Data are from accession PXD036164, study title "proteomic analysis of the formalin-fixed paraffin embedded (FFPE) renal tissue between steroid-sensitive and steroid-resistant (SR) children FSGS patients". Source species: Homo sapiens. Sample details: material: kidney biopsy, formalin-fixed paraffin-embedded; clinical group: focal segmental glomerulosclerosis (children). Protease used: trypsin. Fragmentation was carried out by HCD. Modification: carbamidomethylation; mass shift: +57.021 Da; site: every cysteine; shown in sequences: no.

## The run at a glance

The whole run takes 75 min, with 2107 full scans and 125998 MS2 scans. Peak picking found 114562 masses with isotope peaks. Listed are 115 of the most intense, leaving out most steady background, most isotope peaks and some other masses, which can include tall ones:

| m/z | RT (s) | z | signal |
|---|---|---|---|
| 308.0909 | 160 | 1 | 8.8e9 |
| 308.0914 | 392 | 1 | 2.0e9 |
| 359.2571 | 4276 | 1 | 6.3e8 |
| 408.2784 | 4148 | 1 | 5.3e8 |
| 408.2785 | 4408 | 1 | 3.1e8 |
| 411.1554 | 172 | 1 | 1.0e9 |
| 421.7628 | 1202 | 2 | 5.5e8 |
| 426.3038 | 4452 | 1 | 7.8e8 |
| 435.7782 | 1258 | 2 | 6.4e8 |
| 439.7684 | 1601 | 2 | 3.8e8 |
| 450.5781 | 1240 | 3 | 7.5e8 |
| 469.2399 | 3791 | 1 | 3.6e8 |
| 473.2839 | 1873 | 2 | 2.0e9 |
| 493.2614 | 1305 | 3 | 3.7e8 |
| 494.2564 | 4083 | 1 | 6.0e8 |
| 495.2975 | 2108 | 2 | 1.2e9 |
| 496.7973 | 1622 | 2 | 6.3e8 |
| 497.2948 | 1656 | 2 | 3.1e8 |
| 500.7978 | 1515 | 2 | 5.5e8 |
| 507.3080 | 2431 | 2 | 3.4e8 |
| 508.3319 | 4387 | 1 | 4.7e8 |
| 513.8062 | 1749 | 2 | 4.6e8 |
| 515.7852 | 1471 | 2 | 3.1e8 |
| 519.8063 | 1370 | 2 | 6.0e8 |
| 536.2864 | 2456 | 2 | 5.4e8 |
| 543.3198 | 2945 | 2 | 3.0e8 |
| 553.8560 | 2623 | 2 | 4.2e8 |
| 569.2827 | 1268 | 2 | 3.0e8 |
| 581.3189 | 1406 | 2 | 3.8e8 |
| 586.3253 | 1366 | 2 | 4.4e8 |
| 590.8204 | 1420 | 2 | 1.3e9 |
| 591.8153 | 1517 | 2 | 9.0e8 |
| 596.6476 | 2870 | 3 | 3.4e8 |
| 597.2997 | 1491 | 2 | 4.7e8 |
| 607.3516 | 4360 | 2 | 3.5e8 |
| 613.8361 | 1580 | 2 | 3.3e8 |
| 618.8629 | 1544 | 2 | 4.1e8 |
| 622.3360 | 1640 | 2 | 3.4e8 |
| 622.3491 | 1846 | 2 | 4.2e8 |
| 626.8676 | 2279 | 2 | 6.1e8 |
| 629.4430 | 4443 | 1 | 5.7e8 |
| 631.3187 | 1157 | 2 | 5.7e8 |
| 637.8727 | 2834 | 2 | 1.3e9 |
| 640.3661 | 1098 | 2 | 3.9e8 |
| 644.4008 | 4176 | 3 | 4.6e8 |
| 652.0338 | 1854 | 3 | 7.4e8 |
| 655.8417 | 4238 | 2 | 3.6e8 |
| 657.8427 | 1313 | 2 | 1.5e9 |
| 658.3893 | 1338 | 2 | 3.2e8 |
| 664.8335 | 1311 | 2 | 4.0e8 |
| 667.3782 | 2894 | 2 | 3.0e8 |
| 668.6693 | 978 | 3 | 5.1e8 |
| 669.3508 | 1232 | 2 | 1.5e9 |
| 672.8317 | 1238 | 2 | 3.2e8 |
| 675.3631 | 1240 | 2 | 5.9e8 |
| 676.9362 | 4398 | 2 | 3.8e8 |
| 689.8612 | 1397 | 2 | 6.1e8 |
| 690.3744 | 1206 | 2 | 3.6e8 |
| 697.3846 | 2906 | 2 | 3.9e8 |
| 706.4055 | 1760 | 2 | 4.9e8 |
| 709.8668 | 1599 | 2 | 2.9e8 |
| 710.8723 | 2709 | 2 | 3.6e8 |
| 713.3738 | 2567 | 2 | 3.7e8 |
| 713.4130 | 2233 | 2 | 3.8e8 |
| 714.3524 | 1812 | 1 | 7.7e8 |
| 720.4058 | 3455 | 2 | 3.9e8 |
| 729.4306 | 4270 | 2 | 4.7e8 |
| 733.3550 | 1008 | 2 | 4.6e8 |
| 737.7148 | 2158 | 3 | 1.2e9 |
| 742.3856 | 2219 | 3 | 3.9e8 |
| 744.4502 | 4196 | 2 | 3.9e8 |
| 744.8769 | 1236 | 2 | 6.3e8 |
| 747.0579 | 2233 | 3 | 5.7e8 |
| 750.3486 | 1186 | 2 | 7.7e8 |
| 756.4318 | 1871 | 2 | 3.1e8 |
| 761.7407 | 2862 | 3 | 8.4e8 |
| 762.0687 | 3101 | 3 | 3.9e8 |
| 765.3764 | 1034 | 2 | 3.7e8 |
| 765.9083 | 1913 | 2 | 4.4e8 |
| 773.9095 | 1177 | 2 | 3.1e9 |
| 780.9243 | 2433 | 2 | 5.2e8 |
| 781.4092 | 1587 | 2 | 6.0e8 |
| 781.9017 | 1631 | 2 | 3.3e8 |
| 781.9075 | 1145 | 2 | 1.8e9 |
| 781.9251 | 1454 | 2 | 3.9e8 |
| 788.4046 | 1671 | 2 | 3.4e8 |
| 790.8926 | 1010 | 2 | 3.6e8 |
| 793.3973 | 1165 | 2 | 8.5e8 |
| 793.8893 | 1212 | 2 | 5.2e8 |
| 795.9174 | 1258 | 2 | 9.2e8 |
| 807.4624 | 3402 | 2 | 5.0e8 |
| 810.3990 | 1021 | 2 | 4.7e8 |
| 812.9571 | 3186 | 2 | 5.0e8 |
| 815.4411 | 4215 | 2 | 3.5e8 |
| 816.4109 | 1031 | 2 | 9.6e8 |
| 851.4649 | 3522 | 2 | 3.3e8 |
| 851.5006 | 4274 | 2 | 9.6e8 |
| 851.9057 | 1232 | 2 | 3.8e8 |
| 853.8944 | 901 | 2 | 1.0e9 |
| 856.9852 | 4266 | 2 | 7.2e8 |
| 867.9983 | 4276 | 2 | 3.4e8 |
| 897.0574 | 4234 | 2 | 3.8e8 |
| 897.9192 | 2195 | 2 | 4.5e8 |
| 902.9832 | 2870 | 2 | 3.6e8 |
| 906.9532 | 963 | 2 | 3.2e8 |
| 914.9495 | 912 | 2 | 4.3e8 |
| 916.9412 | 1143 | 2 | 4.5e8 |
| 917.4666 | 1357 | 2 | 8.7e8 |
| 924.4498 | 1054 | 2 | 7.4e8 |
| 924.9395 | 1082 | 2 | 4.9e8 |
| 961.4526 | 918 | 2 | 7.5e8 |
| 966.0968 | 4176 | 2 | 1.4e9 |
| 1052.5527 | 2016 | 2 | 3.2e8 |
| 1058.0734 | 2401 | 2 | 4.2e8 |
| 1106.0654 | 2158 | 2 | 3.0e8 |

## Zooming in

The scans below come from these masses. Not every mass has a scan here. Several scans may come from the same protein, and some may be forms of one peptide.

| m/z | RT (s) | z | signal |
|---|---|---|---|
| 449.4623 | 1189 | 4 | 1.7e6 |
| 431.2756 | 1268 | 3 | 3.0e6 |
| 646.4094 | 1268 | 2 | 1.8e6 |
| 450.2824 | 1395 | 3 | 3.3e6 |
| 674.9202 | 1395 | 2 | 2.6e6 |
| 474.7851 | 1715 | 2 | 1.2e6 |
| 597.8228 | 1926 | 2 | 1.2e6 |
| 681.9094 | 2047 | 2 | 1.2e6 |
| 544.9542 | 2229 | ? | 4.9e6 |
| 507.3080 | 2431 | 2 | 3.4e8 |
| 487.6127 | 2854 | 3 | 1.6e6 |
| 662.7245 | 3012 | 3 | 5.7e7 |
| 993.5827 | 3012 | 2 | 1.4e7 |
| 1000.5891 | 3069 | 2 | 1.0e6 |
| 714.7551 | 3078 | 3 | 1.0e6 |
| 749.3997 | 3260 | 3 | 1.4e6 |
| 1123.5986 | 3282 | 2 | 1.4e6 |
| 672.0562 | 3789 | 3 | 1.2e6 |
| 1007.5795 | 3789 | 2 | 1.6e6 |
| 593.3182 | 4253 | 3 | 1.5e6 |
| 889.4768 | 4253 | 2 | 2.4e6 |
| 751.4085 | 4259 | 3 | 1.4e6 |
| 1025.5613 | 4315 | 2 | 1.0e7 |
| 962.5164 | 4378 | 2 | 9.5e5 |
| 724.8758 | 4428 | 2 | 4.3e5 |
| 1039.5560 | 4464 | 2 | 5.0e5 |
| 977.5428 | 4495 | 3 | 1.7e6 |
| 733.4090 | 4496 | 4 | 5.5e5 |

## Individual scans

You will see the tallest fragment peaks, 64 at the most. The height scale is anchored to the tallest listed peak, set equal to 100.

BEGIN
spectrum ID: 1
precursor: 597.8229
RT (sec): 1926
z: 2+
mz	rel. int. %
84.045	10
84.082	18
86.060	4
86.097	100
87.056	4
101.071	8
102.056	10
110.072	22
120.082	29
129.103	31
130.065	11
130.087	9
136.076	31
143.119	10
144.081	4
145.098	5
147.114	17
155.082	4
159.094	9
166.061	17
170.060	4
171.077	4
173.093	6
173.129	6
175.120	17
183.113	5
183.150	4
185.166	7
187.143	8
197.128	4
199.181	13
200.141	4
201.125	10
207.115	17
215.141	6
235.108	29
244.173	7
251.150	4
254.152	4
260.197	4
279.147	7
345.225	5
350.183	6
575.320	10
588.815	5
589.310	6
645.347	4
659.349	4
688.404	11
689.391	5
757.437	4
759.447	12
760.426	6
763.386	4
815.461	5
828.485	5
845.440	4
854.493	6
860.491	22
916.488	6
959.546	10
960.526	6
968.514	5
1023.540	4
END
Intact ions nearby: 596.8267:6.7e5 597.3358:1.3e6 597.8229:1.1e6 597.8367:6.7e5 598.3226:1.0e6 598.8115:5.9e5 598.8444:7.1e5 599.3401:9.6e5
What each peak is:
- 147.114: y1 +K
- 845.440: y7
- 916.488: y8 +A
- 166.061: b1 +(+27.99)-H
- 279.147: b2 +I
- 350.183: b3 +A
- 129.103: y1-H2O
- 130.087: y1-NH3
- 200.141: y2-H2O
- 201.125: y2-NH3
- 251.150: a2
- 588.815: precursor-H2O^2+
- 589.310: precursor-NH3^2+
- 84.045: immonium E-H2O
- 84.082: immonium K-NH3
- 86.097: immonium L/I
- 101.071: immonium Q
- 102.056: immonium E
- 110.072: immonium H
- 159.094: immonium W
Rank 1: (+27.99)-HIAWLAEQAK (40%); else something unlisted (60%)
Source protein: Beta-2-syntrophin (SNTB2, Q13425), if the peptide is right

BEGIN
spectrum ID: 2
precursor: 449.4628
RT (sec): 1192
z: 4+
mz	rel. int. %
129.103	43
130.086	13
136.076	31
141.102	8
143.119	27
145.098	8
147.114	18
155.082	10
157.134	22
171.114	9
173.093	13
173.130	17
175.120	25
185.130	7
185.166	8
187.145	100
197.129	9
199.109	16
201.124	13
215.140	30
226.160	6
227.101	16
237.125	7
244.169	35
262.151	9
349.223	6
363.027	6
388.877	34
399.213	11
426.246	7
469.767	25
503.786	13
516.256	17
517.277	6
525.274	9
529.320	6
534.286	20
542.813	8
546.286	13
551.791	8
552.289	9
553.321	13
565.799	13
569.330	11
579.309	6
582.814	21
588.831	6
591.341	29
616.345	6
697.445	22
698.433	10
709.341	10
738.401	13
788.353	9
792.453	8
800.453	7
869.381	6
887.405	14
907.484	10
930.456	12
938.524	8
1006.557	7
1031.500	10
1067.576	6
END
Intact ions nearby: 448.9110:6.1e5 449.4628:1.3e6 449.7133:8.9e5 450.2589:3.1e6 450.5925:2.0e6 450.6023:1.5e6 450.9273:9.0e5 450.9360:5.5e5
What each peak is:
- 175.120: y1 +R
- 262.151: y2 +S
- 399.213: y3 +H
- 546.286: y4 +F
- 709.341: y5 +Y
- 869.381: y6 +C
- 579.309: b5-H2O
- 136.076: immonium Y
Rank 1: KLPEEEAECYFHSR (90%)
Source protein: Pyridoxine-5'-phosphate oxidase (PNPO, Q9NVS9)

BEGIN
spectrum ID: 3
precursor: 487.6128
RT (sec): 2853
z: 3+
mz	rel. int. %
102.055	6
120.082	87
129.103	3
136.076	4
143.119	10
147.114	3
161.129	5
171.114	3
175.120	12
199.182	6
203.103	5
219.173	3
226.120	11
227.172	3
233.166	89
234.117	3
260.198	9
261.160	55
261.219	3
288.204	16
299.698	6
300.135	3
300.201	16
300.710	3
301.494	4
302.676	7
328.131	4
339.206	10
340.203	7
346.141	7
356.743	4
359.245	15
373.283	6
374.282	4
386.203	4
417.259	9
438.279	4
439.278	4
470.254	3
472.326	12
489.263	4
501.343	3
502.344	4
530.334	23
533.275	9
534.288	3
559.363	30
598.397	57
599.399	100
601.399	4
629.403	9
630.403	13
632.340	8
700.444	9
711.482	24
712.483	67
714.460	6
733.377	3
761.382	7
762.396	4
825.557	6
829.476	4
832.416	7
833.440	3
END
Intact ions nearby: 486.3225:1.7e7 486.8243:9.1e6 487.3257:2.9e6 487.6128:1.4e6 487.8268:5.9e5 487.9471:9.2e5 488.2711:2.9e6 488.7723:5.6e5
What each peak is:
- 175.120: y1 +R
- 288.204: y2 +L
- 530.334: y4 +LE
- 629.403: y5 +V
- 700.444: y6 +A
- 829.476: y7 +E
- 386.203: b4
- 533.275: b5 +F
- 632.340: b6 +V
- 761.382: b7 +E
- 832.416: b8 +A
- 226.120: b3-NH3
- 102.055: immonium E
- 120.082: immonium F
Rank 1: GGKE(+14.02)FVEAVLELR (50%); else GGK(+14.02)EFVEAVLELR (40%)
The doubt is over which residue is modified.
Source protein: Core histone macro-H2A.1 (MACROH2A1, O75367)

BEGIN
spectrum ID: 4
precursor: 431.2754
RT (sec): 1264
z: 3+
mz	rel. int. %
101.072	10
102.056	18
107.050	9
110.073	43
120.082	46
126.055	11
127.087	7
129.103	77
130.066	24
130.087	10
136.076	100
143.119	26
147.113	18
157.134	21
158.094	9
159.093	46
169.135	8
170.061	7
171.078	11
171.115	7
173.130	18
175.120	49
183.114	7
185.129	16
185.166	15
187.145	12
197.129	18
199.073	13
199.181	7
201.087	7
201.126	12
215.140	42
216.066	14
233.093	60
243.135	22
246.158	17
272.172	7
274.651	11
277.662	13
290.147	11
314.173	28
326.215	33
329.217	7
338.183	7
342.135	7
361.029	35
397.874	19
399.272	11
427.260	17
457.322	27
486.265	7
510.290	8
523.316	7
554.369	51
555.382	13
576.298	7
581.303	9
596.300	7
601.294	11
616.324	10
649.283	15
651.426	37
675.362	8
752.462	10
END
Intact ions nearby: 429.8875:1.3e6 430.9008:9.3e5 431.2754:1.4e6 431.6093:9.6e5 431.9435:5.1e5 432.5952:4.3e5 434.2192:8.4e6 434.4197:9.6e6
What each peak is:
- 147.113: y1 +K
- 457.322: y4 +PAK(+14.02)
- 554.369: y5 +P
- 651.426: y6 +P
- 326.215: y6^2+
- 752.462: y7 +T
- 243.135: b2 +LE
- 314.173: b3 +A
- 427.260: b4 +I
- 129.103: y1-H2O
- 130.087: y1-NH3
- 215.140: a2
- 102.056: immonium E
Rank 1: LEAIITPPPAK(+14.02)K (85%); else something unlisted (15%)
Source protein: Core histone macro-H2A.1 (MACROH2A1, O75367)

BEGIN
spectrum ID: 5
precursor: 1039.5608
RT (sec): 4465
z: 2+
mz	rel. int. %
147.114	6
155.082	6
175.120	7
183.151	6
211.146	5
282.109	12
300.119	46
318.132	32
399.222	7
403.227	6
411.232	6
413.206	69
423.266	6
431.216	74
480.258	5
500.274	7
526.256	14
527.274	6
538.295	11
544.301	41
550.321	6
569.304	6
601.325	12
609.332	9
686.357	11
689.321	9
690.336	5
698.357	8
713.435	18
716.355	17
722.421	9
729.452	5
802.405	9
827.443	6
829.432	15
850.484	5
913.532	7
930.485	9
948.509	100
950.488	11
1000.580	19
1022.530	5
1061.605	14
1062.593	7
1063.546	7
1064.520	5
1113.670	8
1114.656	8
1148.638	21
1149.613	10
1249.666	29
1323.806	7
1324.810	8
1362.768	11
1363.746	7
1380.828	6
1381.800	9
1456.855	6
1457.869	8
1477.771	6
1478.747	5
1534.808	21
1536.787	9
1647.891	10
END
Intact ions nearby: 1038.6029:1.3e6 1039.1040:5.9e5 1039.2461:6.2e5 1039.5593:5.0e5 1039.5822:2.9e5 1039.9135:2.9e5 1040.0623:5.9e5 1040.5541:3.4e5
What each peak is:
- 147.114: y1 +K
- 423.266: y3 +YI
- 538.295: y4 +D
- 609.332: y5 +A
- 722.421: y6 +L
- 948.509: y8 +PE
- 1061.605: y9 +I
- 1148.638: y10 +S
- 1249.666: y11 +T
- 1362.768: y12 +I
- 1477.771: y13 +D
- 1534.808: y14 +G
- 1647.891: y15 +L
- 318.132: b3 +(+27.99)-TST
- 431.216: b4 +I
- 544.301: b5 +L
- 601.325: b6 +G
- 716.355: b7 +D
- 829.432: b8 +I
- 930.485: b9 +T
- 300.119: b3-H2O
- 413.206: b4-H2O
- 183.151: int(IP-CO)
- 211.146: int(IP)
- 526.256: int(PELAD)
- 689.321: int(PELADY)
Rank 1: (+27.99)-TSTILGDITSIPELADYIK (90%)
Source protein: Fermitin family homolog 2 (FERMT2, Q96AC1)

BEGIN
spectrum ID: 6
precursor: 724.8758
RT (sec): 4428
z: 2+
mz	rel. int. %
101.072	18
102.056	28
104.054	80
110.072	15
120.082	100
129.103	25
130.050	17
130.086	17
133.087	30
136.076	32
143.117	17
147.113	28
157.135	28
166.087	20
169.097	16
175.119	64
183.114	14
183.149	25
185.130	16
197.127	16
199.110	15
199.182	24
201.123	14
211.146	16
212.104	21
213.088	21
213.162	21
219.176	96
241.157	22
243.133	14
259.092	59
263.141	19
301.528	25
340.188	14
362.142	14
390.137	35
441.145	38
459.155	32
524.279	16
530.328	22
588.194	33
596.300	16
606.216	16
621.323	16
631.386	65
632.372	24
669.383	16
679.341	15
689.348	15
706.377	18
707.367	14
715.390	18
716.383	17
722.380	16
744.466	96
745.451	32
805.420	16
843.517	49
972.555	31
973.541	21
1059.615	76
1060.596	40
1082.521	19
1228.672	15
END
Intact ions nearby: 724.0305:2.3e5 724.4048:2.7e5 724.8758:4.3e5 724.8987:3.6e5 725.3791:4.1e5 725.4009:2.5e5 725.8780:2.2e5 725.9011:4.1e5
What each peak is:
- 175.119: y1 +R
- 530.328: y4 +EIL
- 631.386: y5 +T
- 744.466: y6 +L
- 843.517: y7 +V
- 972.555: y8 +E
- 1059.615: y9 +S
- 130.050: b1 +(+27.99)-T
- 259.092: b2 +E
- 390.137: b3 +M
- 606.216: b5 +SE
- 459.155: b4-H2O
- 588.194: b5-H2O
- 102.056: a1
- 362.142: a3
- 104.054: immonium M
Rank 1: (+27.99)-TEMSEVLTEILR (90%)
Source protein: Mitochondrial import inner membrane translocase subunit TIM44 (TIMM44, O43615)

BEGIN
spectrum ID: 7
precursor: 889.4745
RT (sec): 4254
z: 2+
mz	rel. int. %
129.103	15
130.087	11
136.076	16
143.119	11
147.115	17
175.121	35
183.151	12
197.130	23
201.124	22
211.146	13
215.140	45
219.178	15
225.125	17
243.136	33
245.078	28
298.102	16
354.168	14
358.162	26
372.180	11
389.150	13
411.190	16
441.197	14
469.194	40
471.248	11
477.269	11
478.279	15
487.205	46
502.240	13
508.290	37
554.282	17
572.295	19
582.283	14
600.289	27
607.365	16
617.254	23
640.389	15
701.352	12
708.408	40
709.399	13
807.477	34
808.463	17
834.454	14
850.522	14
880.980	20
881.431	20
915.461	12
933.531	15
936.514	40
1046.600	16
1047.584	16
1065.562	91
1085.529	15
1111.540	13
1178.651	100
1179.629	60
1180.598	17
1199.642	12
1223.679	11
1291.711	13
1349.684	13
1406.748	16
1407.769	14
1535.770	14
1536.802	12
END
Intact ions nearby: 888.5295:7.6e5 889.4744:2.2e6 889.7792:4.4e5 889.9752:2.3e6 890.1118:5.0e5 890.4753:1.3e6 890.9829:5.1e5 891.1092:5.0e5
What each peak is:
- 175.121: y1 +R
- 508.290: y4 +GYI
- 607.365: y5 +V
- 708.408: y6 +T
- 807.477: y7 +V
- 936.514: y8 +E
- 1065.562: y9 +E
- 1178.651: y10 +I
- 1291.711: y11 +I
- 1406.748: y12 +D
- 1535.770: y13 +E
- 243.136: b2 +EI
- 372.180: b3 +E
- 487.205: b4 +D
- 600.289: b5 +I
- 225.125: b2-H2O
- 354.168: b3-H2O
- 469.194: b4-H2O
- 582.283: b5-H2O
- 215.140: a2
- 572.295: a5
- 201.124: int(VT)
- 245.078: int(ED)
- 358.162: int(IED)
- 471.248: int(IEDI)
- 136.076: immonium Y
Rank 1: EIEDIIEEVTVGYIR (99%)
Source protein: Ras GTPase-activating-like protein IQGAP2 (IQGAP2, Q13576)

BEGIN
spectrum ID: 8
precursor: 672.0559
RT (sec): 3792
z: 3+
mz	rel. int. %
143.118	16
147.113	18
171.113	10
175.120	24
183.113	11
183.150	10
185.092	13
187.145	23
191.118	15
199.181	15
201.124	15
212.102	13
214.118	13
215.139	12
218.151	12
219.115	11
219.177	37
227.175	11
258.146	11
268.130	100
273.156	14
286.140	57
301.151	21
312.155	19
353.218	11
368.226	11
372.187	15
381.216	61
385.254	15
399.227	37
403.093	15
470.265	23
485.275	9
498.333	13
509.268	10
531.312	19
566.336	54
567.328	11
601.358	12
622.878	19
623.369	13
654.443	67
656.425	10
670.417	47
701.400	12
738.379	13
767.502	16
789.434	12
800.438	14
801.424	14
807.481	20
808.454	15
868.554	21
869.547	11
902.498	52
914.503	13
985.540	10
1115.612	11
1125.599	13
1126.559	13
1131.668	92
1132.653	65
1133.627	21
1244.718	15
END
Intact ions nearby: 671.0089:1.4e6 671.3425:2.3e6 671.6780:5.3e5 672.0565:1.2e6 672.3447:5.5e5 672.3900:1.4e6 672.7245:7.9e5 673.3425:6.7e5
What each peak is:
- 147.113: y1 +K
- 218.151: y2 +A
- 670.417: y6
- 807.481: y7 +H
- 1131.668: y10 +PNI
- 566.336: y10^2+
- 1244.718: y11 +L
- 622.878: y11^2+
- 808.454: y16^2+
- 185.092: b2 +(+27.99)-GV
- 286.140: b3 +T
- 399.227: b4 +I
- 470.265: b5 +A
- 201.124: y2-NH3
- 268.130: b3-H2O
- 381.216: b4-H2O
- 258.146: a3
- 187.145: int(TI-CO)
- 199.181: int(LL-CO)
- 214.118: int(GGV)
- 215.139: int(TI)
- 227.175: int(LL)
- 301.151: int(SGGV)
Rank 1: (+27.99)-GVTIASGGVLPNIHPELLAK (90%)
Source protein: Core histone macro-H2A.1 (MACROH2A1, O75367)

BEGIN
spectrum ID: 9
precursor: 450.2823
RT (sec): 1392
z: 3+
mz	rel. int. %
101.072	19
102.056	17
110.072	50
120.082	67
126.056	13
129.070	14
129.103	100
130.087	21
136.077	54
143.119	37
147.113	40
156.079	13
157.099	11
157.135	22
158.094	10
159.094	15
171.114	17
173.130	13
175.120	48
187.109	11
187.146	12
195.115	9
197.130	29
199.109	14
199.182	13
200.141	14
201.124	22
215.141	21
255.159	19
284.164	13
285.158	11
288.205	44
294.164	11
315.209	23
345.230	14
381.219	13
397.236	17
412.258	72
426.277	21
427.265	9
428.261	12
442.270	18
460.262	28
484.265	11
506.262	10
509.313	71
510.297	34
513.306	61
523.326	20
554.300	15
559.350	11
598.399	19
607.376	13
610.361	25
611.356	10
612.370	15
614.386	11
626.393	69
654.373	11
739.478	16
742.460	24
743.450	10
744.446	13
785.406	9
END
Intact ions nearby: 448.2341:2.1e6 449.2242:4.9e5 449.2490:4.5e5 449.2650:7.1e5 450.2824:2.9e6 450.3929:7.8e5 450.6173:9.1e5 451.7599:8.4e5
What each peak is:
- 147.113: y1 +K
- 315.209: y3 +PA
- 412.258: y4 +P
- 509.313: y5 +P
- 255.159: y5^2+
- 610.361: y6 +T
- 200.141: b2 +GK(+14.02)
- 442.270: b4 +LE
- 513.306: b5 +A
- 626.393: b6 +I
- 739.478: b7 +I
- 129.103: y1-H2O
- 130.087: y1-NH3
- 201.124: y2-NH3
- 510.297: y10-NH3^2+
- 598.399: a6
- 102.056: immonium E
Rank 1: GK(+14.02)LEAIITPPPAK (85%); else something unlisted (15%)
Source protein: Core histone macro-H2A.1 (MACROH2A1, O75367)

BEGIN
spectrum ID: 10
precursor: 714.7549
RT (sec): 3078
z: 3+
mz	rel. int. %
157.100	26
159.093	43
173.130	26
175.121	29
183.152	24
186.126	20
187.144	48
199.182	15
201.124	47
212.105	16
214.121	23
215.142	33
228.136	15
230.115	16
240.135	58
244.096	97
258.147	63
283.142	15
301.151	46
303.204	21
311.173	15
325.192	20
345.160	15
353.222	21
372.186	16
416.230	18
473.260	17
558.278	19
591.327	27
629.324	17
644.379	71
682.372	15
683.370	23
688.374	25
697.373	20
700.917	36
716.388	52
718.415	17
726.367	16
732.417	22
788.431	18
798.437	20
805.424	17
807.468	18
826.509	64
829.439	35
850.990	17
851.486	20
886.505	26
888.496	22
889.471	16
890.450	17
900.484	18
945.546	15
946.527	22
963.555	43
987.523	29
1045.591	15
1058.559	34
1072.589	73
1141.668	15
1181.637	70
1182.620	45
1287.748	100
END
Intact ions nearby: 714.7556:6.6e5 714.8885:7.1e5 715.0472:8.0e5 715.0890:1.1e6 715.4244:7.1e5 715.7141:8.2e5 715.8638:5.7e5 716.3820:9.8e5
What each peak is:
- 303.204: y2 +K(+27.99)K
- 826.509: y7
- 963.555: y8 +H
- 1287.748: y11 +PNI
- 644.379: y11^2+
- 700.917: y12^2+ +L
- 807.468: y15^2+ +GGV
- 850.990: y16^2+ +S
- 886.505: y17^2+ +A
- 157.100: b2 +GV
- 258.147: b3 +T
- 945.546: y8-H2O
- 946.527: y8-NH3
- 240.135: b3-H2O
- 353.222: b4-H2O
- 214.121: int(GGV)
- 301.151: int(SGGV)
- 851.486: y16^2+ isotope
Rank 1: GVTIASGGVLPNIHPELLAK(+27.99)K (70%); else GVTIASGGVLPNIHPELLAKK(+27.99) (20%)
The doubt is over which residue is modified.
Source protein: Core histone macro-H2A.1 (MACROH2A1, O75367)

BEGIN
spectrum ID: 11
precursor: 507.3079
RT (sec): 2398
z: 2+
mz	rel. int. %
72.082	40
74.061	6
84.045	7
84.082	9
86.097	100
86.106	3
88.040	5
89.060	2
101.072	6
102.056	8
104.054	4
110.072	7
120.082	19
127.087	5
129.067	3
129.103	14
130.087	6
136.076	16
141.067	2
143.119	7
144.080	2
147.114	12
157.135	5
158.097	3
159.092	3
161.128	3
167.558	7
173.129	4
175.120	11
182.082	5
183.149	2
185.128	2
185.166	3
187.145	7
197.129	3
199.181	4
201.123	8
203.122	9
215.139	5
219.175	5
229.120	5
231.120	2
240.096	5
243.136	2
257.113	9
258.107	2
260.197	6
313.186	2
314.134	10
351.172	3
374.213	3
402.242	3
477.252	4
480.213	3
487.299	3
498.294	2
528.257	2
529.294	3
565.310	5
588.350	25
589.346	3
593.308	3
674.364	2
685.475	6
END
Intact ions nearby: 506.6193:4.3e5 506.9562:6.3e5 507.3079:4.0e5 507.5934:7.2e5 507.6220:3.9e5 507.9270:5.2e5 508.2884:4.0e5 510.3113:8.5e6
What each peak is: no assignments
Rank 1: no confident match

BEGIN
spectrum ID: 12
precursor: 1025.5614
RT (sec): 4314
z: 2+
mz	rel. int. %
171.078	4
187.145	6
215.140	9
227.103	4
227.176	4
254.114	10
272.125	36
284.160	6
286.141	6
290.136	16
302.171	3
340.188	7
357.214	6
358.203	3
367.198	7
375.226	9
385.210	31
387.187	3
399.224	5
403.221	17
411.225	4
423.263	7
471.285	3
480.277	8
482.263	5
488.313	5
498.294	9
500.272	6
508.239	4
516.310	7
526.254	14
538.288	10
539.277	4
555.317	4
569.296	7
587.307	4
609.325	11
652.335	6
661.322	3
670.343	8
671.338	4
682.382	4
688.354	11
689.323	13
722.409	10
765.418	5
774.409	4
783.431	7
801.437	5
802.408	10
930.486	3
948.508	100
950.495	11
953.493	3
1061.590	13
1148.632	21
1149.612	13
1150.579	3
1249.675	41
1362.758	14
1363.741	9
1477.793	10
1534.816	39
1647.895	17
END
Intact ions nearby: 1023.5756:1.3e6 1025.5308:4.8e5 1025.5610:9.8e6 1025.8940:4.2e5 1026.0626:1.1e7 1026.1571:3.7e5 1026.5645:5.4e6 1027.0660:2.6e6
Relative to scan 5, this peptide measures about 28.00 Da lighter. Shared peaks include scan 5's y8, y9, y10, y11, y12, y13, y14 and y15. Shifted by that mass: that scan's b3 to 290.136, b4 to 403.221, b5 to 516.310, b7 to 688.354, b8 to 801.437.
What each peak is:
- 423.263: y3 +YIK
- 538.288: y4 +D
- 609.325: y5 +A
- 722.409: y6 +L
- 948.508: y8 +PE
- 1061.590: y9 +I
- 1148.632: y10 +S
- 1249.675: y11 +T
- 1362.758: y12 +I
- 1477.793: y13 +D
- 1534.816: y14 +G
- 1647.895: y15 +L
- 290.136: b3 +TST
- 403.221: b4 +I
- 516.310: b5 +L
- 688.354: b7 +GD
- 801.437: b8 +I
- 930.486: y8-H2O
- 171.078: b2-H2O
- 272.125: b3-H2O
- 385.210: b4-H2O
- 498.294: b5-H2O
- 555.317: b6-H2O
- 670.343: b7-H2O
- 783.431: b8-H2O
- 375.226: a4
- 488.313: a5
- 187.145: int(TI-CO)
- 215.140: int(TI)
- 227.103: int(PE)
- 227.176: int(IL)
- 284.160: int(STI-H2O)
- 286.141: int(LGD)
- 302.171: int(STI)
- 340.188: int(IPE)
- 387.187: int(GDIT)
- 399.224: int(ILGD)
- 411.225: int(PELA)
- 526.254: int(PELAD)
Rank 1: TSTILGDITSIPELADYIK (99%)
Source protein: Fermitin family homolog 2 (FERMT2, Q96AC1)

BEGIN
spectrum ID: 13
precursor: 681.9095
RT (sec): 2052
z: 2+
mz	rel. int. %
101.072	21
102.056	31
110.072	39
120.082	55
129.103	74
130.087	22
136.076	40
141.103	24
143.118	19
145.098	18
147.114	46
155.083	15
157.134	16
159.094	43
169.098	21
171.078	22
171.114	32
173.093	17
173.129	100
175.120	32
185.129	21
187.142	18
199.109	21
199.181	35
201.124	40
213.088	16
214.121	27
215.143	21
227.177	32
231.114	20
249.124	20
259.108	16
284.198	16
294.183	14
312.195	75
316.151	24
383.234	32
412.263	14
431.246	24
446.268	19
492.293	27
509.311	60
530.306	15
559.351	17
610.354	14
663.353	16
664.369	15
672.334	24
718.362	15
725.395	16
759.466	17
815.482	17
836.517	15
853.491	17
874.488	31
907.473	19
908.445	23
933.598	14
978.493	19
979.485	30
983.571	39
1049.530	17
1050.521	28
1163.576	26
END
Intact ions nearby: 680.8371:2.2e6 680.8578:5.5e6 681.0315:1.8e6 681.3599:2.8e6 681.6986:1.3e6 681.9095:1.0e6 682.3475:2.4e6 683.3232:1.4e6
What each peak is:
- 147.114: y1 +K
- 412.263: y4 +PPA
- 509.311: y5 +P
- 610.354: y6 +T
- 836.517: y8 +II
- 214.121: b2 +GK(+27.99)
- 129.103: y1-H2O
- 130.087: y1-NH3
- 201.124: y2-NH3
- 492.293: y5-NH3
- 102.056: immonium E
Rank 1: GK(+27.99)LEAIITPPPAK (40%); else something unlisted (60%)
Source protein: Core histone macro-H2A.1 (MACROH2A1, O75367), if the peptide is right

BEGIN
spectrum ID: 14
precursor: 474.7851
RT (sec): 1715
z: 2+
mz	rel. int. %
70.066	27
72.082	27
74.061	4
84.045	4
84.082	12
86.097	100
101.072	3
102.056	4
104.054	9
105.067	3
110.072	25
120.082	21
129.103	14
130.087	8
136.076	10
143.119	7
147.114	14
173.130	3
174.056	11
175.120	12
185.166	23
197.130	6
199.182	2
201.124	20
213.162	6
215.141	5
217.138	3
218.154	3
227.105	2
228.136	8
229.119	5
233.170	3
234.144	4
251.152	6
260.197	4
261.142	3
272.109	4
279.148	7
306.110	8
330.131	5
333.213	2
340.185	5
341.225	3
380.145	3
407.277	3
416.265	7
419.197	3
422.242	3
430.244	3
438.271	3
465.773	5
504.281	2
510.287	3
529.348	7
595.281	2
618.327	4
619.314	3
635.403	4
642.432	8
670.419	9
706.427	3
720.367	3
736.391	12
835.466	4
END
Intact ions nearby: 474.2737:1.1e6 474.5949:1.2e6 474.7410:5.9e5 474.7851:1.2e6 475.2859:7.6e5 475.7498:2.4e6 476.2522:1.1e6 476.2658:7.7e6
What each peak is:
- 147.114: y1 +K
- 218.154: y2 +A
- 670.419: y6
- 279.148: b2 +(+27.99)-IH
- 618.327: b5 +PEL
- 129.103: y1-H2O
- 130.087: y1-NH3
- 201.124: y2-NH3
- 251.152: a2
- 465.773: precursor-H2O^2+
- 227.105: int(PE)
- 70.066: immonium P
- 84.045: immonium E-H2O
- 84.082: immonium K-NH3
- 86.097: immonium L/I
- 102.056: immonium E
- 110.072: immonium H
Rank 1: (+27.99)-IHPELLAK (30%); else something unlisted (70%)
Source protein: Core histone macro-H2A.1 (MACROH2A1, O75367) (or a close relative), if the peptide is right

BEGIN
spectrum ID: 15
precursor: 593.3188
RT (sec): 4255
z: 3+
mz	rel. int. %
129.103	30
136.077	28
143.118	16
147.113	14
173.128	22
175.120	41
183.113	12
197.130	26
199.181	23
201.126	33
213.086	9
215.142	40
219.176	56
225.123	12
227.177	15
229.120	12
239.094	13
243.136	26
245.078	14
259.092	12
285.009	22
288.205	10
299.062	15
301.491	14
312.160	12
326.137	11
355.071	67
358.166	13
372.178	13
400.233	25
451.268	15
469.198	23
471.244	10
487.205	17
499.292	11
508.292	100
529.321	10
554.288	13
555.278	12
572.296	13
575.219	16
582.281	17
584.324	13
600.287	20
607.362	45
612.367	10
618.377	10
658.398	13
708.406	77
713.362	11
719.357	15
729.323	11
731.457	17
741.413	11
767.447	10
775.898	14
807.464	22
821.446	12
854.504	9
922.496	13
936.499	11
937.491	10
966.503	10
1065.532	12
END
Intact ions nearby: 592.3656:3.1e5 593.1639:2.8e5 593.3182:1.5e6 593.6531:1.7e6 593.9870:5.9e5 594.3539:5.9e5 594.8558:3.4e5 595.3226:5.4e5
The same neutral mass as scan 7, in a different charge state and at about the same time. Shared peaks include scan 7's b4, b5, y1, y4, y5, y6, y7 and y8.
What each peak is:
- 175.120: y1 +R
- 288.205: y2 +I
- 451.268: y3 +Y
- 508.292: y4 +G
- 607.362: y5 +V
- 708.406: y6 +T
- 807.464: y7 +V
- 936.499: y8 +E
- 243.136: b2 +EI
- 372.178: b3 +E
- 487.205: b4 +D
- 600.287: b5 +I
- 713.362: b6 +I
- 225.123: b2-H2O
- 469.198: b4-H2O
- 582.281: b5-H2O
- 215.142: a2
- 572.296: a5
- 199.181: int(II-CO)
- 227.177: int(II)
- 229.120: int(DI)
- 245.078: int(ED)
- 259.092: int(EE)
- 471.244: int(IEDI)
- 136.077: immonium Y
Rank 1: EIEDIIEEVTVGYIR (99%)
Source protein: Ras GTPase-activating-like protein IQGAP2 (IQGAP2, Q13576)

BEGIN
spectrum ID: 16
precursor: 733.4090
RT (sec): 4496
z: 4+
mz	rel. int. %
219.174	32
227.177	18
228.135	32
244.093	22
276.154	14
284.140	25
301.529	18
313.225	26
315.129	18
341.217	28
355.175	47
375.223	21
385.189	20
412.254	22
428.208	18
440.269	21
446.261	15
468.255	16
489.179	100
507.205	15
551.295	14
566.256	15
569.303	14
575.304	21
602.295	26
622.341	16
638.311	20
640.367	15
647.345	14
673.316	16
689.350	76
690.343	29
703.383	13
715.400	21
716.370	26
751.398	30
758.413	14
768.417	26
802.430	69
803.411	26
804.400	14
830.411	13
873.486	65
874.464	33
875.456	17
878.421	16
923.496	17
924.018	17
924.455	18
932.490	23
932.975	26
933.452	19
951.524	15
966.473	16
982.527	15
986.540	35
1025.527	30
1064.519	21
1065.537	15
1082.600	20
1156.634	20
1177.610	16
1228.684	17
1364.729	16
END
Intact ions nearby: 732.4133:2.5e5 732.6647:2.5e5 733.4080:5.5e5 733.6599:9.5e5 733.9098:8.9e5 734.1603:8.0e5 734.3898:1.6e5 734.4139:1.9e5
What each peak is:
- 276.154: y2 +EK
- 375.223: y3 +V
- 446.261: y4 +A
- 575.304: y5 +E
- 689.350: y6 +N
- 802.430: y7 +I
- 986.540: y9 +IA
- 1364.729: y13
- 932.490: y18^2+
- 1025.527: y20^2+ +SV
- 228.135: b3 +IGG
- 341.217: b4 +I
- 768.417: b8
- 923.496: b19^2+
- 751.398: b8-NH3
- 951.524: b10-NH3
- 313.225: a4
- 315.129: int(ANE)
- 412.254: int(ILAN)
Rank 1: IGGILANELSVDEAALHAAVIAINEAVEK (99%)
Source protein: Ras GTPase-activating-like protein IQGAP2 (IQGAP2, Q13576)

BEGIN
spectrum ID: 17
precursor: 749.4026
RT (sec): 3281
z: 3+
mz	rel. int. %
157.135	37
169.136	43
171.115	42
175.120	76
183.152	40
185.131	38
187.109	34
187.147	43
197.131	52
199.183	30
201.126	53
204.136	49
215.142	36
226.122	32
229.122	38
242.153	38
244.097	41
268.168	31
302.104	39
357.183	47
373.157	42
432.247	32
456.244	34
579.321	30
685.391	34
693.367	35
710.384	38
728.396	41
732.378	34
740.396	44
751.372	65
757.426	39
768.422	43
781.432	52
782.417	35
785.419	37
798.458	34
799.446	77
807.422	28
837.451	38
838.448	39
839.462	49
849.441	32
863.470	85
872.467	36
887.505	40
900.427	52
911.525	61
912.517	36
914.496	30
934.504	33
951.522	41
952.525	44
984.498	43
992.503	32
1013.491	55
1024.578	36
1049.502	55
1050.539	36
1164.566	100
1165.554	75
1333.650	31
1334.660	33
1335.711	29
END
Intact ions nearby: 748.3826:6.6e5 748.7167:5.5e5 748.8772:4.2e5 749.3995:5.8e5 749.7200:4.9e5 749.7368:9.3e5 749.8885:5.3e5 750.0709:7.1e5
What each peak is:
- 204.136: y2 +GK
- 432.247: y4 +EV
- 579.321: y5 +F
- 693.367: y6 +N
- 863.470: y8 +IG
- 992.503: y9 +E
- 1164.566: y11 +DG
- 1334.660: y13 +GL
- 185.131: b2 +LA
- 728.396: b8
- 799.446: b9 +A
- 912.517: b10 +L
- 187.109: y2-NH3
- 732.378: y7-H2O
- 751.372: y15-NH3^2+
- 268.168: b3-H2O
- 710.384: b8-H2O
- 781.432: b9-H2O
- 782.417: b9-NH3
- 951.522: b11-H2O
- 952.525: b11-NH3
- 157.135: a2
- 242.153: int(ALG)
- 357.183: int(GEIG)
Rank 1: LATLGGSQALGLDGEIGNFEVGK (99%)
Source protein: Guanine deaminase (GDA, Q9Y2T3)

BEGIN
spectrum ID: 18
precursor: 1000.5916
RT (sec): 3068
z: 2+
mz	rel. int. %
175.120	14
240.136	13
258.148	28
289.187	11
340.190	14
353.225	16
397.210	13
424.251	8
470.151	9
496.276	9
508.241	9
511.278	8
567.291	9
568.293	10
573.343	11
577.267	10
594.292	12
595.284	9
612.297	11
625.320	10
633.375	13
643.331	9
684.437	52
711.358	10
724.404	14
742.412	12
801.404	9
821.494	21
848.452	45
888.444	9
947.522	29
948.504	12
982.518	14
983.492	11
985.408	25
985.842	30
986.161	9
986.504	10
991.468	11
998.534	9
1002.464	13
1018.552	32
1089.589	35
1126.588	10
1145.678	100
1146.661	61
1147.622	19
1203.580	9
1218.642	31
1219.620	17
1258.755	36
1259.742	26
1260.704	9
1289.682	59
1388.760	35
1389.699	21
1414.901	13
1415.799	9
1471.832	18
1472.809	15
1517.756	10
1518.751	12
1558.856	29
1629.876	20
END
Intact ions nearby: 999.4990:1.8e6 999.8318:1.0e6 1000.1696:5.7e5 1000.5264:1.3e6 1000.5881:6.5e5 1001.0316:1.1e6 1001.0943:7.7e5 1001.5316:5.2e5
What each peak is:
- 684.437: y6
- 821.494: y7 +H
- 1145.678: y10 +PNI
- 573.343: y10^2+
- 1258.755: y11 +L
- 258.148: b3 +GVT
- 643.331: b8
- 742.412: b9 +V
- 240.136: b3-H2O
- 353.225: b4-H2O
- 424.251: b5-H2O
- 724.404: b9-H2O
Rank 1: GVTIASGGVLPNIHPE(+14.02)LLAK (30%); else GVTIASGGVLPNIHPELLAK(+14.02) (5%); else something unlisted (65%)
The doubt is over which residue is modified.
Source protein: Core histone macro-H2A.1 (MACROH2A1, O75367), if the peptide is right

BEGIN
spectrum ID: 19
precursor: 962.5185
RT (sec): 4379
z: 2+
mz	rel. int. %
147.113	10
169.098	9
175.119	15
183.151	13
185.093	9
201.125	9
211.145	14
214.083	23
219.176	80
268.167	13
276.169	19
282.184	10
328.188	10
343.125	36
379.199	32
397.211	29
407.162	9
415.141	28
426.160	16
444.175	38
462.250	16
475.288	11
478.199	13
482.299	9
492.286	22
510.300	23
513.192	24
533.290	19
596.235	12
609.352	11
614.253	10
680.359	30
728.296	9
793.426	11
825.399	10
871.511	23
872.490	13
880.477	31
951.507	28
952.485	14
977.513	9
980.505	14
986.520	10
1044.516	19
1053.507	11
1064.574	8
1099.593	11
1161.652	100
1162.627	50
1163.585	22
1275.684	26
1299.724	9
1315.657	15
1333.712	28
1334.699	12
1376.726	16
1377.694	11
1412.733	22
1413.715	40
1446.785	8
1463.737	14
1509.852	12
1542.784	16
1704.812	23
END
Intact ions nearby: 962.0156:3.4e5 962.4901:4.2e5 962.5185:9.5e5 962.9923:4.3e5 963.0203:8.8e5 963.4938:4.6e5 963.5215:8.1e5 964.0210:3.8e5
What each peak is:
- 147.113: y1 +K
- 475.288: y4 +TLN
- 871.511: y7 +PLW
- 986.520: y8 +D
- 1299.724: y11 +SLL
- 1509.852: y13 +PL
- 185.093: b2 +PS
- 415.141: b4 +DD
- 825.399: b8
- 1053.507: b10 +LD
Rank 1: PSDDPLSLLDPLWTLNK (80%); else something unlisted (20%)
Source protein: Tyrosine-protein phosphatase non-receptor type 23 (PTPN23, Q9H3S7), if the peptide is right

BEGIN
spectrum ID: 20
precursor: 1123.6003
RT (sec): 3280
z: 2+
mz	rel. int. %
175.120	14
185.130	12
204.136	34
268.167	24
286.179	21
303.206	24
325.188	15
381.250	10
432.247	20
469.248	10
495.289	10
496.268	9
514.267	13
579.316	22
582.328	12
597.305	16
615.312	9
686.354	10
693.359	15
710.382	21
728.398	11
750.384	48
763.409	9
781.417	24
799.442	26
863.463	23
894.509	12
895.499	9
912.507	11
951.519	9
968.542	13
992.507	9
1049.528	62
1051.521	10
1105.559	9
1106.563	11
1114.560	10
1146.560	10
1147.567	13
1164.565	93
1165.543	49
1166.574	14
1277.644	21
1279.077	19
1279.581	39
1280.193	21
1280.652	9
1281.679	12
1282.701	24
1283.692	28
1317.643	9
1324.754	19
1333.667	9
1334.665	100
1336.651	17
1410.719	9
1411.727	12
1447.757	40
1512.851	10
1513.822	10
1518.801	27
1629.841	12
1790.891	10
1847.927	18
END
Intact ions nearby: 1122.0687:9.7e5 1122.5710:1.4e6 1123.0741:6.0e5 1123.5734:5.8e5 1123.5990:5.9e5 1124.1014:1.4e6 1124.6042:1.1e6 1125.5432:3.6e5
Same neutral mass as scan 17, in a different charge state and at about the same time. Recurring here: that scan's y2, y4, y5, y6, y8, y9, y11 and y13.
What each peak is:
- 204.136: y2 +GK
- 303.206: y3 +V
- 432.247: y4 +E
- 579.316: y5 +F
- 693.359: y6 +N
- 750.384: y7 +G
- 863.463: y8 +I
- 992.507: y9 +E
- 1049.528: y10 +G
- 1164.565: y11 +D
- 1277.644: y12 +L
- 1334.665: y13 +G
- 1447.757: y14 +L
- 1518.801: y15 +A
- 1790.891: y18 +GSQ
- 1847.927: y19 +G
- 185.130: b2 +LA
- 286.179: b3 +T
- 728.398: b8
- 799.442: b9 +A
- 912.507: b10 +L
- 1146.560: y11-H2O
- 1317.643: y13-NH3
- 1629.841: y16-NH3
- 268.167: b3-H2O
- 381.250: b4-H2O
- 495.289: b6-H2O
- 582.328: b7-H2O
- 710.382: b8-H2O
- 781.417: b9-H2O
- 894.509: b10-H2O
- 895.499: b10-NH3
- 951.519: b11-H2O
- 1147.567: y11-H2O isotope
Rank 1: LATLGGSQALGLDGEIGNFEVGK (99%)
Source protein: Guanine deaminase (GDA, Q9Y2T3)

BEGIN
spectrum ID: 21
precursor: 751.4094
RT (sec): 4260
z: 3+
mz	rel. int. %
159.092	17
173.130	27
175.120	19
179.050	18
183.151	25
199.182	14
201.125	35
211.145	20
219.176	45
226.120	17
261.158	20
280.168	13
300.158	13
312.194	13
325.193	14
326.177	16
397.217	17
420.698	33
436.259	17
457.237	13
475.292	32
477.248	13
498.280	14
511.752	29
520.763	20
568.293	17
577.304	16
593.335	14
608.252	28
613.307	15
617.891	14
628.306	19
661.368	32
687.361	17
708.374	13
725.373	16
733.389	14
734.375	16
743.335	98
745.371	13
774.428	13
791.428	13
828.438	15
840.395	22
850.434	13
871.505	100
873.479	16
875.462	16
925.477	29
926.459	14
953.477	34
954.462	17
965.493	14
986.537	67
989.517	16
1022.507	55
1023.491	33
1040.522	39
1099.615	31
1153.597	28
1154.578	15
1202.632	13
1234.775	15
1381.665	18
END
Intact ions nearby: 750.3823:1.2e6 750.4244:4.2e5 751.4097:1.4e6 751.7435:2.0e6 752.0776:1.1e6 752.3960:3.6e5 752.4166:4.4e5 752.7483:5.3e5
What each peak is:
- 261.158: y2 +NK
- 475.292: y4 +TL
- 661.368: y5 +W
- 871.505: y7 +PL
- 436.259: y7^2+
- 986.537: y8 +D
- 1099.615: y9 +L
- 628.306: b6
- 743.335: b7 +D
- 840.395: b8 +P
- 420.698: b8^2+
- 953.477: b9 +L
- 477.248: b9^2+
- 1040.522: b10 +S
- 520.763: b10^2+
- 1153.597: b11 +L
- 577.304: b11^2+
- 1022.507: b10-H2O
- 1023.491: b10-NH3
- 511.752: b10-H2O^2+
- 568.293: b11-H2O^2+
- 925.477: a9
- 173.130: int(LS-CO)
- 183.151: int(PL-CO)
- 201.125: int(LS)
- 211.145: int(PL)
- 159.092: immonium W
Rank 1: ATRPSDDPLSLLDPLWTLNK (99%)
Source protein: Tyrosine-protein phosphatase non-receptor type 23 (PTPN23, Q9H3S7)

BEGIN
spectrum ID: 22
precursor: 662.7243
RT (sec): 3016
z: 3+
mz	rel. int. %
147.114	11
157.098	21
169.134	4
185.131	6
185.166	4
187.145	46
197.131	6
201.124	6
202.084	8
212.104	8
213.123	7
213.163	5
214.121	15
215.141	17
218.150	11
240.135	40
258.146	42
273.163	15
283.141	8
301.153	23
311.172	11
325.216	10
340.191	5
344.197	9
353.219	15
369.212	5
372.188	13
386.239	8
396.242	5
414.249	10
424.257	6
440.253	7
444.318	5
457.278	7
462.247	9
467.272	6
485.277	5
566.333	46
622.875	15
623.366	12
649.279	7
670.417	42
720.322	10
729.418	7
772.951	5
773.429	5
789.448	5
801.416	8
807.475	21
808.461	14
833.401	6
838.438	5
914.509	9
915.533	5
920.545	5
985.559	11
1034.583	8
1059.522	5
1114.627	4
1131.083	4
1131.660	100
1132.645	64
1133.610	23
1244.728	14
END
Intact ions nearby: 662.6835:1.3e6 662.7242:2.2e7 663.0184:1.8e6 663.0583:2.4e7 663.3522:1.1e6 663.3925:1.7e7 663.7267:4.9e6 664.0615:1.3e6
Compared with scan 8, the neutral mass is about 27.99 Da lighter. Shared peaks include that scan's y2, y6, y7, y10, y10^2+, y11, y11^2+ and y16^2+. Moved by the same mass: scan 8's b2 to 157.098, b3 to 258.146.
What each peak is:
- 147.114: y1 +K
- 218.150: y2 +A
- 444.318: y4 +LL
- 670.417: y6 +PE
- 807.475: y7 +H
- 1131.660: y10 +PNI
- 566.333: y10^2+
- 1244.728: y11 +L
- 622.875: y11^2+
- 772.951: y15^2+
- 808.461: y16^2+ +A
- 915.533: y18^2+ +TI
- 157.098: b2 +GV
- 258.146: b3 +T
- 201.124: y2-NH3
- 1114.627: y10-NH3
- 240.135: b3-H2O
- 353.219: b4-H2O
- 424.257: b5-H2O
- 185.131: int(IA)
- 187.145: int(TI-CO)
- 197.131: int(TI-H2O)
- 202.084: int(SGG)
- 212.104: int(PN)
- 214.121: int(GGV)
- 215.141: int(TI)
- 301.153: int(SGGV)
- 340.191: int(PEL)
- 462.247: int(PNIH)
Rank 1: GVTIASGGVLPNIHPELLAK (99%)
Source protein: Core histone macro-H2A.1 (MACROH2A1, O75367)

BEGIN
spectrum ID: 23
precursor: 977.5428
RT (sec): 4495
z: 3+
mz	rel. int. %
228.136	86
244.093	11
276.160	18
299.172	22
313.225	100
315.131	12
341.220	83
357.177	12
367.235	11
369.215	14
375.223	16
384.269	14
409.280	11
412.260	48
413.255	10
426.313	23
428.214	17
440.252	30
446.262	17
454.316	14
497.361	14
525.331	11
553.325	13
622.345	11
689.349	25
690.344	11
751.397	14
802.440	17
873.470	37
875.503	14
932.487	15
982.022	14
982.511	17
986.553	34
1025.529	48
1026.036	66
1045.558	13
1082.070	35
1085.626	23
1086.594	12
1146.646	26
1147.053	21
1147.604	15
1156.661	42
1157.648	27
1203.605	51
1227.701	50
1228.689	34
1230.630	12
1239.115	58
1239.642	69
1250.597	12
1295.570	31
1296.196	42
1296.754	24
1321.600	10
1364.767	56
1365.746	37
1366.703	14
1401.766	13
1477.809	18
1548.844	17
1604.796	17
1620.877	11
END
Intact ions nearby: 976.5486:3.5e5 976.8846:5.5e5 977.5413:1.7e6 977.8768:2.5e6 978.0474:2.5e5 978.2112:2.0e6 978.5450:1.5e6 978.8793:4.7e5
The same neutral mass as scan 16, at another charge and at about the same time. The peaks in common include scan 16's y2, y3, y4, y6, y7, y9, y18^2+ and y20^2+.
What each peak is:
- 276.160: y2 +EK
- 375.223: y3 +V
- 446.262: y4 +A
- 689.349: y6 +NE
- 802.440: y7 +I
- 873.470: y8 +A
- 986.553: y9 +I
- 1085.626: y10 +V
- 1156.661: y11 +A
- 1227.701: y12 +A
- 1364.767: y13 +H
- 1477.809: y14 +L
- 1548.844: y15 +A
- 932.487: y18^2+ +DEA
- 982.022: y19^2+ +V
- 1025.529: y20^2+ +S
- 1082.070: y21^2+ +L
- 228.136: b3 +IGG
- 341.220: b4 +I
- 525.331: b6 +LA
- 1230.630: y24-NH3^2+
- 622.345: b7-NH3
- 751.397: b8-NH3
- 313.225: a4
- 244.093: int(NE)
- 299.172: int(LAN)
- 315.131: int(ANE)
- 357.177: int(NEL)
- 412.260: int(ILAN)
- 428.214: int(LANE)
- 1026.036: y20^2+ isotope
Rank 1: IGGILANELSVDEAALHAAVIAINEAVEK (99%)
Source protein: Ras GTPase-activating-like protein IQGAP2 (IQGAP2, Q13576)

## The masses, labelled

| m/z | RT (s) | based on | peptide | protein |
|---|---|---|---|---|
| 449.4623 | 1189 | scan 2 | KLPEEEAECYFHSR | PNPO |
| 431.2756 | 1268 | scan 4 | LEAIITPPPAK(+14.02)K | MACROH2A1 |
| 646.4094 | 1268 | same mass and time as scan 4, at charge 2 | LEAIITPPPAK(+14.02)K | MACROH2A1 |
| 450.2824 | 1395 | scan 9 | GK(+14.02)LEAIITPPPAK | MACROH2A1 |
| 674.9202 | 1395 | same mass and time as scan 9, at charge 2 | GK(+14.02)LEAIITPPPAK | MACROH2A1 |
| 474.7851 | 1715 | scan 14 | (+27.99)-IHPELLAK (only a guess) | MACROH2A1 (or a close relative), if the peptide is right |
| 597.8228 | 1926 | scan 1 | (+27.99)-HIAWLAEQAK (only a guess) | SNTB2, if the peptide is right |
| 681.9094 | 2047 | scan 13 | GK(+27.99)LEAIITPPPAK (only a guess) | MACROH2A1, if the peptide is right |
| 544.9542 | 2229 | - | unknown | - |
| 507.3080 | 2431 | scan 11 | unknown | - |
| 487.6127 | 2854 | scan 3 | GGKE(+14.02)FVEAVLELR (site uncertain) | MACROH2A1 |
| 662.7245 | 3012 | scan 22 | GVTIASGGVLPNIHPELLAK | MACROH2A1 |
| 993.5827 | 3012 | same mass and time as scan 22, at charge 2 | GVTIASGGVLPNIHPELLAK | MACROH2A1 |
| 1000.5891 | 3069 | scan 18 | GVTIASGGVLPNIHPE(+14.02)LLAK (only a guess) | MACROH2A1, if the peptide is right |
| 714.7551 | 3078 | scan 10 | GVTIASGGVLPNIHPELLAK(+27.99)K (site uncertain) | MACROH2A1 |
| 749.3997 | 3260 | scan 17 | LATLGGSQALGLDGEIGNFEVGK | GDA |
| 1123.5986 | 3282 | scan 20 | LATLGGSQALGLDGEIGNFEVGK | GDA |
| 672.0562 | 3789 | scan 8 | (+27.99)-GVTIASGGVLPNIHPELLAK | MACROH2A1 |
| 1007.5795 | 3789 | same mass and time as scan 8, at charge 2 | (+27.99)-GVTIASGGVLPNIHPELLAK | MACROH2A1 |
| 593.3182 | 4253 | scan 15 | EIEDIIEEVTVGYIR | IQGAP2 |
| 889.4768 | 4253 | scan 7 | EIEDIIEEVTVGYIR | IQGAP2 |
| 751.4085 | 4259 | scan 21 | ATRPSDDPLSLLDPLWTLNK | PTPN23 |
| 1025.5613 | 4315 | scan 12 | TSTILGDITSIPELADYIK | FERMT2 |
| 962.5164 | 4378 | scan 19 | PSDDPLSLLDPLWTLNK (uncertain) | PTPN23, if the peptide is right |
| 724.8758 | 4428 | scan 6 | (+27.99)-TEMSEVLTEILR | TIMM44 |
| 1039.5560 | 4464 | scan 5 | (+27.99)-TSTILGDITSIPELADYIK | FERMT2 |
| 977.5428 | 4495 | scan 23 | IGGILANELSVDEAALHAAVIAINEAVEK | IQGAP2 |
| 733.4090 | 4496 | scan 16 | IGGILANELSVDEAALHAAVIAINEAVEK | IQGAP2 |

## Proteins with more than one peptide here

- Scans 3, 4, 8, 9, 10 and 22: 5 peptides of Core histone macro-H2A.1 (MACROH2A1, O75367). These scans cover residues 97-117, 122-135 and 234-246 of its 369 residues. Scans 13, 14 and 18 may belong here too.
- Scans 7, 15, 16 and 23: 2 peptides of Ras GTPase-activating-like protein IQGAP2 (IQGAP2, Q13576). These scans cover residues 199-227 and 639-653 of its 1575 residues.